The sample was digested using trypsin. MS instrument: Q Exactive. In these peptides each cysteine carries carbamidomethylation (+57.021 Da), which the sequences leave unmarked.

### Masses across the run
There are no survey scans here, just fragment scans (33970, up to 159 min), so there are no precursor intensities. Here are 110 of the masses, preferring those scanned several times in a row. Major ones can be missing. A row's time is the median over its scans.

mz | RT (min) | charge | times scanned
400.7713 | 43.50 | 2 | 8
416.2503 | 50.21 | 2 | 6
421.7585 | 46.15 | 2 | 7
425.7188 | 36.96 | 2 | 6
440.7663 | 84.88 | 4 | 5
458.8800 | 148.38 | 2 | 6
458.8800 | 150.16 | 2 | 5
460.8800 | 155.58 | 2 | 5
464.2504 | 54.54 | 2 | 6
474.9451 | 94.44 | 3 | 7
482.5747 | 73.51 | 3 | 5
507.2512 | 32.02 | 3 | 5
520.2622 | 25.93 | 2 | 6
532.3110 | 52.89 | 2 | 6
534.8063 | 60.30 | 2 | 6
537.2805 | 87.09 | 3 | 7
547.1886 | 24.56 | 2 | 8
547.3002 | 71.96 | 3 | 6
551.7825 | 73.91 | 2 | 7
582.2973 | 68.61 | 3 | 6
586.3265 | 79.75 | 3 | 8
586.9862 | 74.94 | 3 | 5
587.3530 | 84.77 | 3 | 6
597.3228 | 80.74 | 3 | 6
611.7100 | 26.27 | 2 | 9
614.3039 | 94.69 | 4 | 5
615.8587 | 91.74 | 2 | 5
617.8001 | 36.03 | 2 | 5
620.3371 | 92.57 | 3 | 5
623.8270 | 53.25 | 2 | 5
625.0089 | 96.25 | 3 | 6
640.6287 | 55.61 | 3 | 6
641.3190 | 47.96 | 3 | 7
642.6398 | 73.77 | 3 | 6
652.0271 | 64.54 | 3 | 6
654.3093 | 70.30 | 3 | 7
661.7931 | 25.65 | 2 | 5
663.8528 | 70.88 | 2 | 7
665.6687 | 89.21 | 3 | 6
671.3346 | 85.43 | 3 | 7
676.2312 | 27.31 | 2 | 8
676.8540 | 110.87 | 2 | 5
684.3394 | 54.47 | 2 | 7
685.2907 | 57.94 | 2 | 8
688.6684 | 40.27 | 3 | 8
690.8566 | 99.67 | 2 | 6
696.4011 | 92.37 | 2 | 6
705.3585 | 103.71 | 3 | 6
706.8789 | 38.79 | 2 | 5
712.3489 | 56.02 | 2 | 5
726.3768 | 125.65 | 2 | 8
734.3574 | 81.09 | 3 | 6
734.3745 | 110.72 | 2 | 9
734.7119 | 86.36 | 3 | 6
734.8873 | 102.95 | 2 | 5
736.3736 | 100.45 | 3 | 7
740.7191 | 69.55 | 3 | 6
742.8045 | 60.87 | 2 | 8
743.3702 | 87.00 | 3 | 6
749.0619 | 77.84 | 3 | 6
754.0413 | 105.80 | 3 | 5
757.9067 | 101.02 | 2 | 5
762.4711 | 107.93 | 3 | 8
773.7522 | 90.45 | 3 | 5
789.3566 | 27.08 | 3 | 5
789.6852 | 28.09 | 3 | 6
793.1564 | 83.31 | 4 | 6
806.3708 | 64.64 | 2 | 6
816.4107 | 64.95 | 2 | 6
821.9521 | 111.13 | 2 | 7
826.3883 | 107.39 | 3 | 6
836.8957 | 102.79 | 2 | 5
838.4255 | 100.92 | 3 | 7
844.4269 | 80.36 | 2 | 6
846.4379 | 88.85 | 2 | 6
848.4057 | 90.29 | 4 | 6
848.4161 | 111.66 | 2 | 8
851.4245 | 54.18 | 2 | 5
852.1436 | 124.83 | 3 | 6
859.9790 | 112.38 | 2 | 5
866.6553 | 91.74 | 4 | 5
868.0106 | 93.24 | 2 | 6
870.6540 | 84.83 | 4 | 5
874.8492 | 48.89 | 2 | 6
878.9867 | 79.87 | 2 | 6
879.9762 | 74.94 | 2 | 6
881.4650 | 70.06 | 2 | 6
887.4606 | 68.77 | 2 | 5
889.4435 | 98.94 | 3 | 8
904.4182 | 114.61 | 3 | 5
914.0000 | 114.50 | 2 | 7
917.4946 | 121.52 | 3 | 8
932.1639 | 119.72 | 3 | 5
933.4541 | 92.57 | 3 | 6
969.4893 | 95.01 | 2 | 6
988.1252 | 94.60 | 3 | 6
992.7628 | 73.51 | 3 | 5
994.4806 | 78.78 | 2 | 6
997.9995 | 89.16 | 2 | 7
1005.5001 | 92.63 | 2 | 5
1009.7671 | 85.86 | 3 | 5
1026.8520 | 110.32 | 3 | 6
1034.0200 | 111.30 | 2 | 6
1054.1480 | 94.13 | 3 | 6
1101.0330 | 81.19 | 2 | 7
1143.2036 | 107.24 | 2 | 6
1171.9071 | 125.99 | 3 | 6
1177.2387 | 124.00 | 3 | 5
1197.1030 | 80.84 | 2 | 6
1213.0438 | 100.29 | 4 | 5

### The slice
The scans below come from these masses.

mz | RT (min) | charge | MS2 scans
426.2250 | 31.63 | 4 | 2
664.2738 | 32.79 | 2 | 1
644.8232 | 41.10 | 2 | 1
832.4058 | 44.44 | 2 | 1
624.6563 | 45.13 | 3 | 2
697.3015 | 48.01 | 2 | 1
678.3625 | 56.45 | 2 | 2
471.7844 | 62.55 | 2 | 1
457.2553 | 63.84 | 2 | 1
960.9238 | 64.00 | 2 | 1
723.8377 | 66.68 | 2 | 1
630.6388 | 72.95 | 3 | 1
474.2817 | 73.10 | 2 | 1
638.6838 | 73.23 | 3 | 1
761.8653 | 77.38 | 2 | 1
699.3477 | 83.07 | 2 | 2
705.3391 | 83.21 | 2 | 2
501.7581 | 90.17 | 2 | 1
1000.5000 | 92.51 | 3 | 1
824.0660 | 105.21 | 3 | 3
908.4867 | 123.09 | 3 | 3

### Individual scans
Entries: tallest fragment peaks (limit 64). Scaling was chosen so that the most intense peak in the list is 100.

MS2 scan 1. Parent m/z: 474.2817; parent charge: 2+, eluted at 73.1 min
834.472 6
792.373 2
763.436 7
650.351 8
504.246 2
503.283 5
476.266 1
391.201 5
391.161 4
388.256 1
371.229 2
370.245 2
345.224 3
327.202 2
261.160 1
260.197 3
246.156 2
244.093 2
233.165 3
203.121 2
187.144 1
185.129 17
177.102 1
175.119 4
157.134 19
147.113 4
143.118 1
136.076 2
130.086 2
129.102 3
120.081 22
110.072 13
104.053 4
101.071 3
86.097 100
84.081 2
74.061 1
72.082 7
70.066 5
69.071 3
Assigned peaks:
m/z 86.10: imm L/I
m/z 120.08: imm F
m/z 157.13: a2
m/z 185.13: b2
m/z 650.35: y5
m/z 763.44: y6
m/z 834.47: y7
m/z 503.28: y4
m/z 147.11: y1
m/z 391.16: internal FDQ
m/z 129.10: y1-H2O
m/z 101.07: imm Q
m/z 260.20: y2
m/z 233.17: internal LF-CO
m/z 504.25: internal LFDQ
m/z 84.08: imm K-NH3
m/z 244.09: internal DQ
m/z 371.23: y3-NH3
m/z 130.09: y1-NH3
m/z 370.25: y3-H2O
m/z 388.26: y3
m/z 261.16: internal LF
Potential peptides:
1. IALFDQLK	99%

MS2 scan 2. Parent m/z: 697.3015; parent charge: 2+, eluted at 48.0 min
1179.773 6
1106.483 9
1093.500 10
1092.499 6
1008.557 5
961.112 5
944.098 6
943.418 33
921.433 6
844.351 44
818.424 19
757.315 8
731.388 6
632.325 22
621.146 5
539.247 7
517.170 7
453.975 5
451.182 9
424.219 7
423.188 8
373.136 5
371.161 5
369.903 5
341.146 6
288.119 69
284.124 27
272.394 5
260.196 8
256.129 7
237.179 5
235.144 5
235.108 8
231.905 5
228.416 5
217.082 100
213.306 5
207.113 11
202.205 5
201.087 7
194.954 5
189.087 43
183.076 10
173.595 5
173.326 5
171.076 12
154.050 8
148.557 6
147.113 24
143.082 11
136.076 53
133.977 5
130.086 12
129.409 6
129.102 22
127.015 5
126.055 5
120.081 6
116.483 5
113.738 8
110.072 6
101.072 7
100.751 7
Assigned peaks:
m/z 217.08: b2
m/z 288.12: b3
m/z 136.08: imm Y
m/z 844.35: y7
m/z 189.09: a2
m/z 943.42: y8
m/z 147.11: y1
m/z 129.10: y1-H2O
m/z 130.09: y1-NH3
m/z 207.11: internal AY-CO
m/z 183.08: internal EA-H2O
m/z 1106.48: y9
m/z 451.18: b4
m/z 423.19: a4
m/z 757.32: y6
m/z 235.11: internal AY
m/z 424.22: y3
m/z 201.09: internal EA
m/z 539.25: y4
Potential peptides:
1. SEAYVSSMDNYK	99%

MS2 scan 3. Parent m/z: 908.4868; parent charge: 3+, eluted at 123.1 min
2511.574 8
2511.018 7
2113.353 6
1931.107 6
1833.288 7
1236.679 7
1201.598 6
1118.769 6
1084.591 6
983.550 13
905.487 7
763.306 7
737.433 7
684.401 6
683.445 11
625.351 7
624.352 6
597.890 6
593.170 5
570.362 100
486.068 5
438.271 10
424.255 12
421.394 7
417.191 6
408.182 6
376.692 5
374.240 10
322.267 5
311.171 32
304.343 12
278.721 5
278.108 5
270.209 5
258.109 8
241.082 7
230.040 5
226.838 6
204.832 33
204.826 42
Assigned peaks:
m/z 570.36: y5
m/z 311.17: internal PVN
m/z 983.55: y9
m/z 424.26: internal LPVN
m/z 683.45: y6
m/z 374.24: y3
m/z 438.27: b5
m/z 905.49: b9-NH3
m/z 737.43: b7
m/z 1084.59: y10
m/z 624.35: b6
Potential peptides:
1. GPVLAWLNAIEAFQETGNELPVNLK	90%

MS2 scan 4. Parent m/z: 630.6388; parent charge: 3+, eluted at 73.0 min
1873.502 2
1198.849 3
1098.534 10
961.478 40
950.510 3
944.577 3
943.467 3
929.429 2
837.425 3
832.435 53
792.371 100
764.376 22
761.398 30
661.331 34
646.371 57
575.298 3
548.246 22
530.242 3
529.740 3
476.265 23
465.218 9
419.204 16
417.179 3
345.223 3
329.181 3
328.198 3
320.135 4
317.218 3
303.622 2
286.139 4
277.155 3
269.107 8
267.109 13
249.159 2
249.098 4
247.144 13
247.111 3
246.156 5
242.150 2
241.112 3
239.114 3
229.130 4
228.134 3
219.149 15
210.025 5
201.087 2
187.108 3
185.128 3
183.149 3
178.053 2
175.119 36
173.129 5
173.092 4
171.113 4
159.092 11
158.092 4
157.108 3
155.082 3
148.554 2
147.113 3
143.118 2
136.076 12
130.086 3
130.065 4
Assigned peaks:
m/z 792.37: b6
m/z 646.37: y6
m/z 832.44: y8
m/z 961.48: y9
m/z 175.12: y1
m/z 661.33: b5
m/z 761.40: y7
m/z 476.27: y4
m/z 764.38: a6
m/z 548.25: b4
m/z 419.20: b3
m/z 267.11: internal HE
m/z 1098.53: y10
m/z 465.22: b7++
m/z 269.11: internal MH
m/z 246.16: y2
m/z 158.09: y1-NH3
m/z 229.13: y2-NH3
m/z 173.09: internal EA-CO
m/z 171.11: internal GI
m/z 286.14: internal DGI
m/z 249.10: internal HE-H2O
m/z 157.11: y1-H2O
m/z 239.11: internal HE-CO
m/z 417.18: internal DGIM
m/z 530.24: b8++ 13C
m/z 943.47: y9-H2O
m/z 241.11: internal MH-CO
m/z 328.20: y3-NH3
m/z 529.74: b8++
m/z 345.22: y3
m/z 143.12: internal GI-CO
m/z 929.43: b7
m/z 201.09: internal EA
Potential peptides:
1. RFDEIMHEADGIMVAR	99%

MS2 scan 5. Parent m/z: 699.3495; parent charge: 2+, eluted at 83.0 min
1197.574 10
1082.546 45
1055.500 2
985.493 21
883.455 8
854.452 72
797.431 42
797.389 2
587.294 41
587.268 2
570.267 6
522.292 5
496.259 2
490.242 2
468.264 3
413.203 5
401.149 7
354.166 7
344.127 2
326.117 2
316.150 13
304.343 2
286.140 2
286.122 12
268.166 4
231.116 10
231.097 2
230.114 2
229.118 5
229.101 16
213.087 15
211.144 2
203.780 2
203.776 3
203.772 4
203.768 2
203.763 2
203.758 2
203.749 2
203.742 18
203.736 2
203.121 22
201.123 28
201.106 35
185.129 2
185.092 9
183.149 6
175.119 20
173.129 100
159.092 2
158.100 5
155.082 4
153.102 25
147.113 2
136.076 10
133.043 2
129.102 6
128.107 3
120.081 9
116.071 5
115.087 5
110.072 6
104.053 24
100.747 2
Assigned peaks:
m/z 173.13: a2
m/z 854.45: y7
m/z 1082.55: y9
m/z 797.43: y6
m/z 587.29: y4
m/z 201.11: internal PM-CO
m/z 201.12: b2
m/z 104.05: imm M
m/z 985.49: y8
m/z 175.12: y1
m/z 229.10: internal PM
m/z 213.09: internal DP
m/z 316.15: b3
m/z 286.12: internal PMG
m/z 1197.57: y10
m/z 185.09: internal DP-CO
m/z 401.15: internal DPMG
m/z 570.27: y4-NH3
m/z 183.15: internal PL-CO
m/z 413.20: b4
m/z 229.12: internal ID
m/z 155.08: internal GP
m/z 268.17: internal GPL
m/z 211.14: internal PL
m/z 159.09: imm W
m/z 344.13: internal DPM
m/z 496.26: internal PMGPL
m/z 490.24: y3
Potential peptides:
1. SIDPMGPLPWER	99%

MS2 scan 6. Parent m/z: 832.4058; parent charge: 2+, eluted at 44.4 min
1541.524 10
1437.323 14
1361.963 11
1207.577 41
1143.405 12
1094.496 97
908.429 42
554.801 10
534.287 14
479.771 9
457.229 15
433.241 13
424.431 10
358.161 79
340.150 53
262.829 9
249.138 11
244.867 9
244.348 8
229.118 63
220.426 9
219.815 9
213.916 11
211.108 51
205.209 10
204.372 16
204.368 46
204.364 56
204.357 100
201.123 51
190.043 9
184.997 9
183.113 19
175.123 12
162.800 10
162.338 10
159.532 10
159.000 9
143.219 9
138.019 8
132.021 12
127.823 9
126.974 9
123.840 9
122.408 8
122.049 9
Assigned peaks:
m/z 1094.50: y11
m/z 358.16: b3
m/z 229.12: b2
m/z 340.15: b3-H2O
m/z 201.12: a2
m/z 211.11: b2-H2O
m/z 908.43: y9
m/z 1207.58: y12
m/z 457.23: b4
m/z 534.29: y5
m/z 433.24: y4
Potential peptides:
1. EVEVIGESASETTGQK	90%

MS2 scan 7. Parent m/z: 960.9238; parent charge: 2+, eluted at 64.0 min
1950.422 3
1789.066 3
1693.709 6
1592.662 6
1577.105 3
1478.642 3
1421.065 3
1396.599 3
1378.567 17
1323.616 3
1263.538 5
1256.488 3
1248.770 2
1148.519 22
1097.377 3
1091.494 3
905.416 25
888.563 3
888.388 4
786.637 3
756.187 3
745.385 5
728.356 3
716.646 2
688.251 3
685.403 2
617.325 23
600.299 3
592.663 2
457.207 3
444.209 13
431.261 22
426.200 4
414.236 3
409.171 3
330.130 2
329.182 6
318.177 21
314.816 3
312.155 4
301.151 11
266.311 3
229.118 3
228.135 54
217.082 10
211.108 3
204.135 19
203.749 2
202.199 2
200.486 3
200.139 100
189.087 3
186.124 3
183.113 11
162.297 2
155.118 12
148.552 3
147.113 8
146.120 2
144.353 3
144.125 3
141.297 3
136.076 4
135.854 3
Assigned peaks:
m/z 200.14: a2
m/z 228.14: b2
m/z 905.42: y8
m/z 617.33: y6
m/z 1148.52: y10
m/z 431.26: y4
m/z 318.18: y3
m/z 204.14: y2
m/z 1378.57: y12
m/z 444.21: b4
m/z 301.15: y3-NH3
m/z 217.08: internal TD
m/z 147.11: y1
m/z 1592.66: y14
m/z 1693.71: y15
m/z 329.18: b3
m/z 745.39: y7
m/z 1263.54: y11
m/z 312.16: b3-NH3
m/z 426.20: b4-H2O
m/z 888.39: y8-NH3
m/z 728.36: y7-NH3
m/z 189.09: internal TD-CO
m/z 1091.49: y9
m/z 414.24: y4-NH3
m/z 211.11: b2-NH3
m/z 186.12: y2-H2O
m/z 600.30: y6-NH3
m/z 330.13: internal DVD
Potential peptides:
1. NITDVDDGWCQGELNGK	99%

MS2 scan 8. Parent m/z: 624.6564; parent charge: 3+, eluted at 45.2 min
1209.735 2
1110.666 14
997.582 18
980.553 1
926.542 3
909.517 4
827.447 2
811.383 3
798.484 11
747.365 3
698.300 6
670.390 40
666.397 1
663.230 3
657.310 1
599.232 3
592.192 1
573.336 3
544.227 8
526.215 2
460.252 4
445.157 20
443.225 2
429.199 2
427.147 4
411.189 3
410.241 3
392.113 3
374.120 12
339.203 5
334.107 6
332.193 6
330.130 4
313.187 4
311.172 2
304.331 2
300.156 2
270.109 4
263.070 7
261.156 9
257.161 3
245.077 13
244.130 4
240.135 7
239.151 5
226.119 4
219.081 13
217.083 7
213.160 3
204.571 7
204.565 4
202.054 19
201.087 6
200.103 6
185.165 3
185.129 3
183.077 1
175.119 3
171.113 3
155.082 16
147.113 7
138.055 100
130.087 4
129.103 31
Assigned peaks:
m/z 670.39: y6
m/z 129.10: y1-H2O
m/z 445.16: internal DEEA
m/z 997.58: y9
m/z 155.08: b2-CH4SO
m/z 1110.67: y10
m/z 219.08: b2
m/z 374.12: internal DEE
m/z 798.48: y7
m/z 261.16: y2
m/z 147.11: y1
m/z 334.11: b3
m/z 698.30: b7-CH4SO
m/z 332.19: y3
m/z 339.20: internal PLQ
m/z 270.11: b3-CH4SO
m/z 330.13: internal EEA
m/z 130.09: y1-NH3
m/z 909.52: y8-NH3
m/z 460.25: y4
m/z 244.13: y2-NH3
m/z 313.19: internal IAQ
m/z 926.54: y8
m/z 410.24: internal PLQA
m/z 392.11: internal M(+15.99)DE
m/z 573.34: y5
m/z 599.23: b6-CH4SO
m/z 663.23: b6
m/z 811.38: b8-CH4SO
m/z 1209.74: y11
m/z 300.16: internal EAV
m/z 443.23: y4-NH3
m/z 429.20: internal EEAV
m/z 827.45: y15++
m/z 980.55: y9-NH3
m/z 592.19: b5
Potential peptides:
1. AM(+15.99)DEEAVIAQKPLQANK	99%

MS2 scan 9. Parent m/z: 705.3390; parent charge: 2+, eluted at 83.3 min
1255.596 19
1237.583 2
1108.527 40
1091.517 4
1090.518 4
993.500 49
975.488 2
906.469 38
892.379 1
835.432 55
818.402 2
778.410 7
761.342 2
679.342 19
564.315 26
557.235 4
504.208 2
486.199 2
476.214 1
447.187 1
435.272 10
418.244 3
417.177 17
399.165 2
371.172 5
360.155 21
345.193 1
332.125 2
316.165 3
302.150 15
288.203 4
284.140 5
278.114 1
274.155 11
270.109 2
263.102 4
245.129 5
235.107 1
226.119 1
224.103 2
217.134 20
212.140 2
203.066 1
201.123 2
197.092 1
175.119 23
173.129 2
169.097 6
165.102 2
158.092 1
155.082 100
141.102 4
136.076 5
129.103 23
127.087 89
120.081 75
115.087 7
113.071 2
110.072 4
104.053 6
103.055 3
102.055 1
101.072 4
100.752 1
Assigned peaks:
m/z 155.08: b2
m/z 127.09: a2
m/z 120.08: imm F
m/z 835.43: y7
m/z 993.50: y9
m/z 1108.53: y10
m/z 906.47: y8
m/z 564.32: y4
m/z 175.12: y1
m/z 360.16: internal PFD
m/z 217.13: internal PF-CO
m/z 679.34: y5
m/z 1255.60: y11
m/z 417.18: b4
m/z 302.15: b3
m/z 274.16: a3
m/z 435.27: y3
m/z 778.41: y6
m/z 284.14: b3-H2O
m/z 245.13: internal PF
m/z 288.20: y2
m/z 263.10: internal FD
m/z 1091.52: y10-H2O 13C
m/z 557.24: b6-H2O
m/z 1090.52: y10-H2O
m/z 418.24: y3-NH3
m/z 975.49: y9-H2O
m/z 399.17: b4-H2O
m/z 1237.58: y11-H2O
m/z 818.40: y7-NH3
m/z 486.20: b5-H2O
m/z 504.21: b5
m/z 158.09: y1-NH3
m/z 102.06: imm E
m/z 447.19: internal PFDS
m/z 203.07: internal DS
m/z 476.21: a5
m/z 235.11: internal FD-CO
Potential peptides:
1. GPFDSAGVDEFLR	99%

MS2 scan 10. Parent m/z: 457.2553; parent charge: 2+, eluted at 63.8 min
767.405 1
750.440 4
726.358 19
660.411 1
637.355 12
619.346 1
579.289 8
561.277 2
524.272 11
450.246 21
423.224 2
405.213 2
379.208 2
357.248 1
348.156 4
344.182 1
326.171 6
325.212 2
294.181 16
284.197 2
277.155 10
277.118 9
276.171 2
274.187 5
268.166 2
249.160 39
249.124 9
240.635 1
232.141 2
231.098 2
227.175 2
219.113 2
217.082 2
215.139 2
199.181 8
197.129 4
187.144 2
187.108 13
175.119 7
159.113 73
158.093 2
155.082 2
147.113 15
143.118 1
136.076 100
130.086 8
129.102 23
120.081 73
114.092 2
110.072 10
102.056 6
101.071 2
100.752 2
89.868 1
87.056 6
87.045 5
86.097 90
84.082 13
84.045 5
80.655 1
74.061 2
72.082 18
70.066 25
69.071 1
Assigned peaks:
m/z 136.08: imm Y
m/z 86.10: imm L/I
m/z 120.08: imm F
m/z 249.16: a2
m/z 129.10: y1-H2O
m/z 294.18: y2
m/z 147.11: y1
m/z 84.08: imm K-NH3
m/z 637.36: y5
m/z 524.27: y4
m/z 277.16: b2
m/z 249.12: internal EF-CO
m/z 277.12: internal EF
m/z 130.09: y1-NH3
m/z 199.18: internal LI-CO
m/z 326.17: internal ITE-H2O
m/z 102.06: imm E
m/z 84.05: imm E-H2O
m/z 750.44: y6
m/z 197.13: internal IT-H2O
m/z 227.18: internal LI
m/z 231.10: internal TE
m/z 74.06: imm T
m/z 423.22: y3
m/z 405.21: y3-H2O
m/z 187.14: internal IT-CO
m/z 276.17: y2-H2O
m/z 215.14: internal IT
m/z 619.35: y5-H2O
m/z 767.41: b6
m/z 344.18: internal ITE
Potential peptides:
1. YLITEFK	99%

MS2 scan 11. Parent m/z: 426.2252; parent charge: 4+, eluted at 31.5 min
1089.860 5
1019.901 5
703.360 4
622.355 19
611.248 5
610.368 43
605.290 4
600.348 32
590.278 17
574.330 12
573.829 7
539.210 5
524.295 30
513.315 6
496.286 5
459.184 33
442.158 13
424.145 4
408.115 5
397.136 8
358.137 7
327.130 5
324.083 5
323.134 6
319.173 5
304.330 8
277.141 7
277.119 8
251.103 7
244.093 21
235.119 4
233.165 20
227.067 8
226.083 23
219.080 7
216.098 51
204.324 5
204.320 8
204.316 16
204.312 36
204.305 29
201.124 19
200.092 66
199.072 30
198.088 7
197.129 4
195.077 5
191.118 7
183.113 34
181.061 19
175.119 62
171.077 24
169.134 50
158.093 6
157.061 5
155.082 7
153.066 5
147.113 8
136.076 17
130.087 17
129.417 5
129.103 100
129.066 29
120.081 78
Assigned peaks:
m/z 175.12: y1
m/z 216.10: b2
m/z 459.18: b4
m/z 600.35: y5
m/z 199.07: b2-NH3
m/z 524.30: y9++
m/z 622.36: y11++
m/z 442.16: b4-NH3
m/z 573.83: y10++
m/z 358.14: internal NEN
m/z 198.09: b2-H2O
m/z 158.09: y1-NH3
m/z 327.13: b3-H2O
m/z 539.21: b5-NH3
Potential peptides:
1. TNENPVGPHRPSIQR	90%

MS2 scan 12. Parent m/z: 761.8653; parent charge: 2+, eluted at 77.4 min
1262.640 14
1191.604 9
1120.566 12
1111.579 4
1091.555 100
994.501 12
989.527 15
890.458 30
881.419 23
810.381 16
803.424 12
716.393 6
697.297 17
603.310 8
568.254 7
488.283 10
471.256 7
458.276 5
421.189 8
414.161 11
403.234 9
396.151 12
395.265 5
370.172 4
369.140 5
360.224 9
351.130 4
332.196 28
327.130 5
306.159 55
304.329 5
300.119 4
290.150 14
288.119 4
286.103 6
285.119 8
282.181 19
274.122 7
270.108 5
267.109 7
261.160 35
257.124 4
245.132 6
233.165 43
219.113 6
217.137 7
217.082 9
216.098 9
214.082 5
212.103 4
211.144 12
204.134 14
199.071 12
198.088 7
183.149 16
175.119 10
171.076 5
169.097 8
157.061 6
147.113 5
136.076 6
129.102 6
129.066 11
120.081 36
Assigned peaks:
m/z 1091.56: y9
m/z 306.16: y2
m/z 120.08: imm F
m/z 881.42: y7
m/z 282.18: internal PLA
m/z 697.30: y5
m/z 810.38: y6
m/z 994.50: y8
m/z 129.07: b2
m/z 414.16: b5-H2O
m/z 175.12: y1
m/z 216.10: b3
m/z 421.19: y3
m/z 285.12: b4-H2O
m/z 568.25: y4
m/z 198.09: b3-H2O
m/z 395.27: internal PLAI
Potential peptides:
1. AGSSEPLAIEFDMR	99%
Further peaks fit a co-eluting peptide: IFAAMVSSLDQGVGK (2+), giving y1 147.11, y2 204.13, b2 261.16, b3 332.20, y4 360.22, b4 403.23, y5 488.28, y6 603.31, y7 716.39, y8 803.42, y9 890.46, y10 989.53, y11 1120.57, y12 1191.60, y13 1262.64

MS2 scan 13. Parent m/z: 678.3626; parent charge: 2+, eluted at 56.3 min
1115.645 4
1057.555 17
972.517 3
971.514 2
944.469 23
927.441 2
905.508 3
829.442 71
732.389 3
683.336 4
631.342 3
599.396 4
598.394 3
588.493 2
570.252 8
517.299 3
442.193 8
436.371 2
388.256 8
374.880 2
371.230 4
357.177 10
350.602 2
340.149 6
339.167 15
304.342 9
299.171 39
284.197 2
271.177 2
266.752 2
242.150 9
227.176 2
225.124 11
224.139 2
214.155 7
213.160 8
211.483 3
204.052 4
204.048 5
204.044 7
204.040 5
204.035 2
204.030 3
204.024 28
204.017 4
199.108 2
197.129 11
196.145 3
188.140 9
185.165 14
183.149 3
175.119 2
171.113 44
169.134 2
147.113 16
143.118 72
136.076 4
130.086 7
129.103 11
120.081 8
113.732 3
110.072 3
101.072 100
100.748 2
Assigned peaks:
m/z 101.07: imm Q
m/z 143.12: a2
m/z 829.44: y7
m/z 171.11: b2
m/z 299.17: b3
m/z 944.47: y8
m/z 1057.56: y9
m/z 147.11: y1
m/z 129.10: y1-H2O
m/z 357.18: internal QLD
m/z 242.15: internal LQ
m/z 442.19: internal PTNE
m/z 388.26: y3
m/z 570.25: internal PTNEQ
m/z 214.16: internal LQ-CO
m/z 130.09: y1-NH3
m/z 683.34: internal PTNEQL
m/z 371.23: y3-NH3
m/z 517.30: y4
m/z 631.34: y5
m/z 732.39: y6
m/z 271.18: a3
m/z 199.11: internal PT
m/z 927.44: y8-NH3
Potential peptides:
1. GLQLDPTNEQLK	99%

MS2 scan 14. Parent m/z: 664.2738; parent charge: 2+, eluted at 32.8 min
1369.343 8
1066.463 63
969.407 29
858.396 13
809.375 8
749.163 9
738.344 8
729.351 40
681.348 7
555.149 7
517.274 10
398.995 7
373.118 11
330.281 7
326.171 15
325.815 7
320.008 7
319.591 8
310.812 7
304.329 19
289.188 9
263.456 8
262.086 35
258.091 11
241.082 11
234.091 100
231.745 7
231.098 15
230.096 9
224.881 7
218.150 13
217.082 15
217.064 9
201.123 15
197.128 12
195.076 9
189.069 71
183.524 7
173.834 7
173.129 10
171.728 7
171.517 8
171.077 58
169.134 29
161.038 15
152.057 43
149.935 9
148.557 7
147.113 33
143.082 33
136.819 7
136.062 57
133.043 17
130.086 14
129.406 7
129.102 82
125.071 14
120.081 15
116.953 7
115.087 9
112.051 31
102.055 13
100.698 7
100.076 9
Assigned peaks:
m/z 234.09: a2
m/z 129.10: y1-H2O
m/z 1066.46: y10
m/z 262.09: b2
m/z 147.11: y1
m/z 969.41: y9
m/z 133.04: a1
m/z 201.12: y2-NH3
m/z 120.08: imm F
m/z 130.09: y1-NH3
m/z 218.15: y2
m/z 373.12: internal PCD
m/z 289.19: y3
m/z 809.38: y8
Potential peptides:
1. CTPCDGNSFAAK	99%

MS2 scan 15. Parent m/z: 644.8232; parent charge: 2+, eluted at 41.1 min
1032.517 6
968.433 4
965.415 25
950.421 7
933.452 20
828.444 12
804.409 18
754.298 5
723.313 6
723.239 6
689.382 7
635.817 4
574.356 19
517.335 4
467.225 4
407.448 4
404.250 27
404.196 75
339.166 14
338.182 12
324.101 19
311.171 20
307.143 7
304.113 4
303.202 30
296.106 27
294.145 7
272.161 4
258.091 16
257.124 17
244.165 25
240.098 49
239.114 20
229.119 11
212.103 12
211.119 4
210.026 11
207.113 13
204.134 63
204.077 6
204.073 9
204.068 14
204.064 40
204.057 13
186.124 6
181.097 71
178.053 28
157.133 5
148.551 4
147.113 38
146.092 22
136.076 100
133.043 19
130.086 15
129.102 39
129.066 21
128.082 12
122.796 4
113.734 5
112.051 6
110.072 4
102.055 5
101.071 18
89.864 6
Assigned peaks:
m/z 204.13: y2
m/z 240.10: b2-NH3
m/z 129.10: y1-H2O
m/z 147.11: y1
m/z 303.20: y3
m/z 404.25: y4
m/z 239.11: b2-H2O
m/z 933.45: y9
m/z 574.36: y6
m/z 101.07: a1
m/z 804.41: y8
m/z 257.12: b2
m/z 130.09: y1-NH3
m/z 339.17: b3-NH3
m/z 338.18: b3-H2O
m/z 689.38: y7
m/z 1032.52: y10
m/z 186.12: y2-H2O
m/z 102.06: imm E
m/z 754.30: b7-H2O
m/z 968.43: b9-H2O
m/z 635.82: precursor-H2O++
m/z 272.16: internal GLT
m/z 467.23: y9++
m/z 517.34: y5
Potential peptides:
1. QQVEDDGLTVGK	75%
2. something else	25%

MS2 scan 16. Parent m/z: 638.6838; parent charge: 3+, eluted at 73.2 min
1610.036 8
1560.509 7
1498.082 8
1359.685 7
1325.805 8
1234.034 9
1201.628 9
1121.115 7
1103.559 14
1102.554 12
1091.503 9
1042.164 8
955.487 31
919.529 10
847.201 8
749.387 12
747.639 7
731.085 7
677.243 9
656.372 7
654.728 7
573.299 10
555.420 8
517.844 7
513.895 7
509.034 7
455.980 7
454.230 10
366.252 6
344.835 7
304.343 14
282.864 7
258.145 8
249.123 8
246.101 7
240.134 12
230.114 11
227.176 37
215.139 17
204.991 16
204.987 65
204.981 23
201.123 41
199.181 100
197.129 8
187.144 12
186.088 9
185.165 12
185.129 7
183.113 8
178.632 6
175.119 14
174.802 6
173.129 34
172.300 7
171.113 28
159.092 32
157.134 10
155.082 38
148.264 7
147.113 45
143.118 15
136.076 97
Assigned peaks:
m/z 199.18: a2
m/z 136.08: imm Y
m/z 147.11: y1
m/z 227.18: b2
m/z 955.49: y8
m/z 1103.56: y9 13C
m/z 1102.55: y9
m/z 240.13: internal GTV-H2O
m/z 454.23: y4
m/z 1201.63: y10
m/z 258.15: internal GTV
m/z 1359.69: y12
Potential peptides:
1. IIVTQGTVFPKFEYGSK	90%

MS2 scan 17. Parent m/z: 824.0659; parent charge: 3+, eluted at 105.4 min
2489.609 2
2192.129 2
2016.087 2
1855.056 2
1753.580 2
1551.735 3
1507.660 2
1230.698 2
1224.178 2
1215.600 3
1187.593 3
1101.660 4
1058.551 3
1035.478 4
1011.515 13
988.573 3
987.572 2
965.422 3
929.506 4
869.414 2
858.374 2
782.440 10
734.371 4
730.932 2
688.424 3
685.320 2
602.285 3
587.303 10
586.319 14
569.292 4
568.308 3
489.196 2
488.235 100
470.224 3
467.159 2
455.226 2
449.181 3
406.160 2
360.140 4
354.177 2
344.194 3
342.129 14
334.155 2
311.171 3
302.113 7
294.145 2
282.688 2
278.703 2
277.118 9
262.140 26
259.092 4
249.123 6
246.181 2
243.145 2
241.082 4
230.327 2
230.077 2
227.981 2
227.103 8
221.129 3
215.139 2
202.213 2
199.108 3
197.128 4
Assigned peaks: none
Potential peptides: no confident match

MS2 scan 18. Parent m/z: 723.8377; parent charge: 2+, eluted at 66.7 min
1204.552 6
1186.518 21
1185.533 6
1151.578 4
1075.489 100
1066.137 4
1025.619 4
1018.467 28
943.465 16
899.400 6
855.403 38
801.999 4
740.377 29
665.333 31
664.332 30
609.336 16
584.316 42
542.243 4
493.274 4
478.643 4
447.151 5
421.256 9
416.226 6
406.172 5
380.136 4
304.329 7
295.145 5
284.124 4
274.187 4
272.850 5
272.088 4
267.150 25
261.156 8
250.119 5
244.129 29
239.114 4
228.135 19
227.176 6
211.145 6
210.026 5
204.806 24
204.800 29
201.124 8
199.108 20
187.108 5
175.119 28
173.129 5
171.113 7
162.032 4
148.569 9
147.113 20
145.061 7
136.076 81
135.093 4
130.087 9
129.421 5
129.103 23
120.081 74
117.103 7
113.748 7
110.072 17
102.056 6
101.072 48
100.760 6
Assigned peaks:
m/z 1075.49: y9
m/z 136.08: imm Y
m/z 120.08: imm F
m/z 101.07: imm Q
m/z 855.40: y7
m/z 740.38: y6
m/z 244.13: b3
m/z 175.12: y1
m/z 1018.47: y8
m/z 1186.52: y10-NH3
m/z 228.14: internal VQ
m/z 609.34: y5
m/z 421.26: y3
m/z 145.06: b2
m/z 1185.53: y10-H2O
m/z 274.19: y2
Potential peptides:
1. SGVQGYDMSTFVR	99%

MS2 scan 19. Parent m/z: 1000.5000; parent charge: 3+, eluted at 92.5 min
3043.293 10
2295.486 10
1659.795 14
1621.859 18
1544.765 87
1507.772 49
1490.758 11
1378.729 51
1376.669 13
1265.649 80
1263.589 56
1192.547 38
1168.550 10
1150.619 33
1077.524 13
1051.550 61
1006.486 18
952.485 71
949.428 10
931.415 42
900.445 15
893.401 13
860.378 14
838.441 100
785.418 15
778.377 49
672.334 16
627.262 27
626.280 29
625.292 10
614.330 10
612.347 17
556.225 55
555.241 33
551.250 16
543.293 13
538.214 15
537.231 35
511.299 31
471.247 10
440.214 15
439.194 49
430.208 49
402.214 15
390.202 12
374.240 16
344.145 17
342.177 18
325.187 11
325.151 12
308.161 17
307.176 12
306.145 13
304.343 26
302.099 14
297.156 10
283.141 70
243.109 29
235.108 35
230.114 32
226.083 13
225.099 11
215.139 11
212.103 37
Assigned peaks:
m/z 838.44: y8
m/z 1265.65: y12
m/z 952.49: y9
m/z 283.14: internal PAN
m/z 1051.55: y10
m/z 556.23: b5-NH3
m/z 1378.73: y13
m/z 430.21: internal PANF
m/z 1507.77: y14
m/z 931.42: b9-H2O
m/z 212.10: b2-H2O
m/z 235.11: internal AY
m/z 1150.62: y11
m/z 555.24: b5-H2O
m/z 230.11: b2
m/z 511.30: y5
m/z 626.28: b6-H2O
m/z 627.26: b6-NH3
m/z 344.15: internal LDD
m/z 612.35: y6
m/z 374.24: y4
m/z 672.33: internal PANFLE
m/z 440.21: b4-H2O
m/z 302.10: internal DDA
m/z 860.38: b8-H2O
m/z 306.15: internal AYA
m/z 543.29: internal PANFL
m/z 1376.67: y26-NH3++
m/z 390.20: internal FLE
m/z 325.19: b3-H2O
m/z 1490.76: y14-NH3
m/z 215.14: internal TL
m/z 471.25: internal LEID
m/z 949.43: b9
Potential peptides:
1. QTLDDAYAAPANFLEIDVVNPETHGLGK isolated at M+1	90%

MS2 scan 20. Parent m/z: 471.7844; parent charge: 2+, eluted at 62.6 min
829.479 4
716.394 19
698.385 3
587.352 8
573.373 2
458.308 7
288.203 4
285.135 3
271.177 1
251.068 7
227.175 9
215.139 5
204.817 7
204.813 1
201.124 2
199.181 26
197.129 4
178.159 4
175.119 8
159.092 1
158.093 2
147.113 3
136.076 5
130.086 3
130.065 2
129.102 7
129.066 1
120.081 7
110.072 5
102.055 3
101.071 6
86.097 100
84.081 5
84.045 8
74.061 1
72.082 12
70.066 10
Assigned peaks:
m/z 86.10: imm L/I
m/z 199.18: a2
m/z 716.39: y6
m/z 227.18: b2
m/z 587.35: y5
m/z 84.05: imm E-H2O
m/z 175.12: y1
m/z 458.31: y4
m/z 829.48: y7
m/z 288.20: y2
m/z 102.06: imm E
m/z 698.39: y6-H2O
m/z 158.09: y1-NH3
m/z 271.18: y2-NH3
Potential peptides:
1. LLEEGLLR	98%

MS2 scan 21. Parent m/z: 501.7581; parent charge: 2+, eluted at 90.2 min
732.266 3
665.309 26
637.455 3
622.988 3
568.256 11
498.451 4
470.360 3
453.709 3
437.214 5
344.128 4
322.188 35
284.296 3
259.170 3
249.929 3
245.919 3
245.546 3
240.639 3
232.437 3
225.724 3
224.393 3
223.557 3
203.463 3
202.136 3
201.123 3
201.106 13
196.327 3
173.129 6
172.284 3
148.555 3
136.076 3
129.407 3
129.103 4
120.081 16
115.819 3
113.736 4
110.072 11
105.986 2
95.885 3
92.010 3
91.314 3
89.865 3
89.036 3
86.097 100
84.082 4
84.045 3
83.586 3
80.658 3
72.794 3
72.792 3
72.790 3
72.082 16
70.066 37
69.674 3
Assigned peaks:
m/z 86.10: imm L/I
m/z 70.07: imm P
m/z 322.19: y2
m/z 665.31: y5
m/z 120.08: imm F
m/z 568.26: y4
m/z 437.21: y3
m/z 344.13: internal PMD
m/z 84.05: a1
Potential peptides:
1. (-17.03)-QIIPMDFR	45%
2. something else	55%

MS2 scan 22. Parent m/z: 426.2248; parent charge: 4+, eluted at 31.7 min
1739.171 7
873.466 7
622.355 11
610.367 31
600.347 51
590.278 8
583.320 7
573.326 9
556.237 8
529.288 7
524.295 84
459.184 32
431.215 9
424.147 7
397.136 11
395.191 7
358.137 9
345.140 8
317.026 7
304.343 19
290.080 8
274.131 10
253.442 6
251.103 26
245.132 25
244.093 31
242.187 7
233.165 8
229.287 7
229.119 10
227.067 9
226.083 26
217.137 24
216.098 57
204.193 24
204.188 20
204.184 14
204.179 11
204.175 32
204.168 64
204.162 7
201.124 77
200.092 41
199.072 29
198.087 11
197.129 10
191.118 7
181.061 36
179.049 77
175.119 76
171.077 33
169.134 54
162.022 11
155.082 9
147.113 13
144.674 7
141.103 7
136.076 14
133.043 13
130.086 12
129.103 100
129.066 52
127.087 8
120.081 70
The same precursor as scan 11 and at about the same time. The peaks in common include that scan's b2, b4, y1, y5, y9++ and y11++.
Assigned peaks:
m/z 524.30: y9++
m/z 175.12: y1
m/z 216.10: b2
m/z 600.35: y5
m/z 459.18: b4
m/z 199.07: b2-NH3
m/z 622.36: y11++
m/z 198.09: b2-H2O
m/z 358.14: internal NEN
m/z 556.24: b5
m/z 345.14: b3
m/z 583.32: y5-NH3
Potential peptides:
1. TNENPVGPHRPSIQR	99%

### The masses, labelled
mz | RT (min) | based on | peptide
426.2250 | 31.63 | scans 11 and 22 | TNENPVGPHRPSIQR
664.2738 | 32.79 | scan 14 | CTPCDGNSFAAK
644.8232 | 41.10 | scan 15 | QQVEDDGLTVGK (uncertain)
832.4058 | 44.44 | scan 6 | EVEVIGESASETTGQK
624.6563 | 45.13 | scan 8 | AM(+15.99)DEEAVIAQKPLQANK
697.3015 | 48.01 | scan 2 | SEAYVSSMDNYK
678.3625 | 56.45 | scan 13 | GLQLDPTNEQLK
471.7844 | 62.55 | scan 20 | LLEEGLLR
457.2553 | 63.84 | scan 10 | YLITEFK
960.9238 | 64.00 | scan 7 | NITDVDDGWCQGELNGK
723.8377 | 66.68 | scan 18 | SGVQGYDMSTFVR
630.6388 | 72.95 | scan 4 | RFDEIMHEADGIMVAR
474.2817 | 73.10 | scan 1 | IALFDQLK
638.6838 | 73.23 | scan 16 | IIVTQGTVFPKFEYGSK
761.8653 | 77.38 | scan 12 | AGSSEPLAIEFDMR
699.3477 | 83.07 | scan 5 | SIDPMGPLPWER
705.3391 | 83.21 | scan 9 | GPFDSAGVDEFLR
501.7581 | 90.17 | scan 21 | (-17.03)-QIIPMDFR (only a guess)
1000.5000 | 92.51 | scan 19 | QTLDDAYAAPANFLEIDVVNPETHGLGK isolated at M+1
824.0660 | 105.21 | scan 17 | unlabelled
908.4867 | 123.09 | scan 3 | GPVLAWLNAIEAFQETGNELPVNLK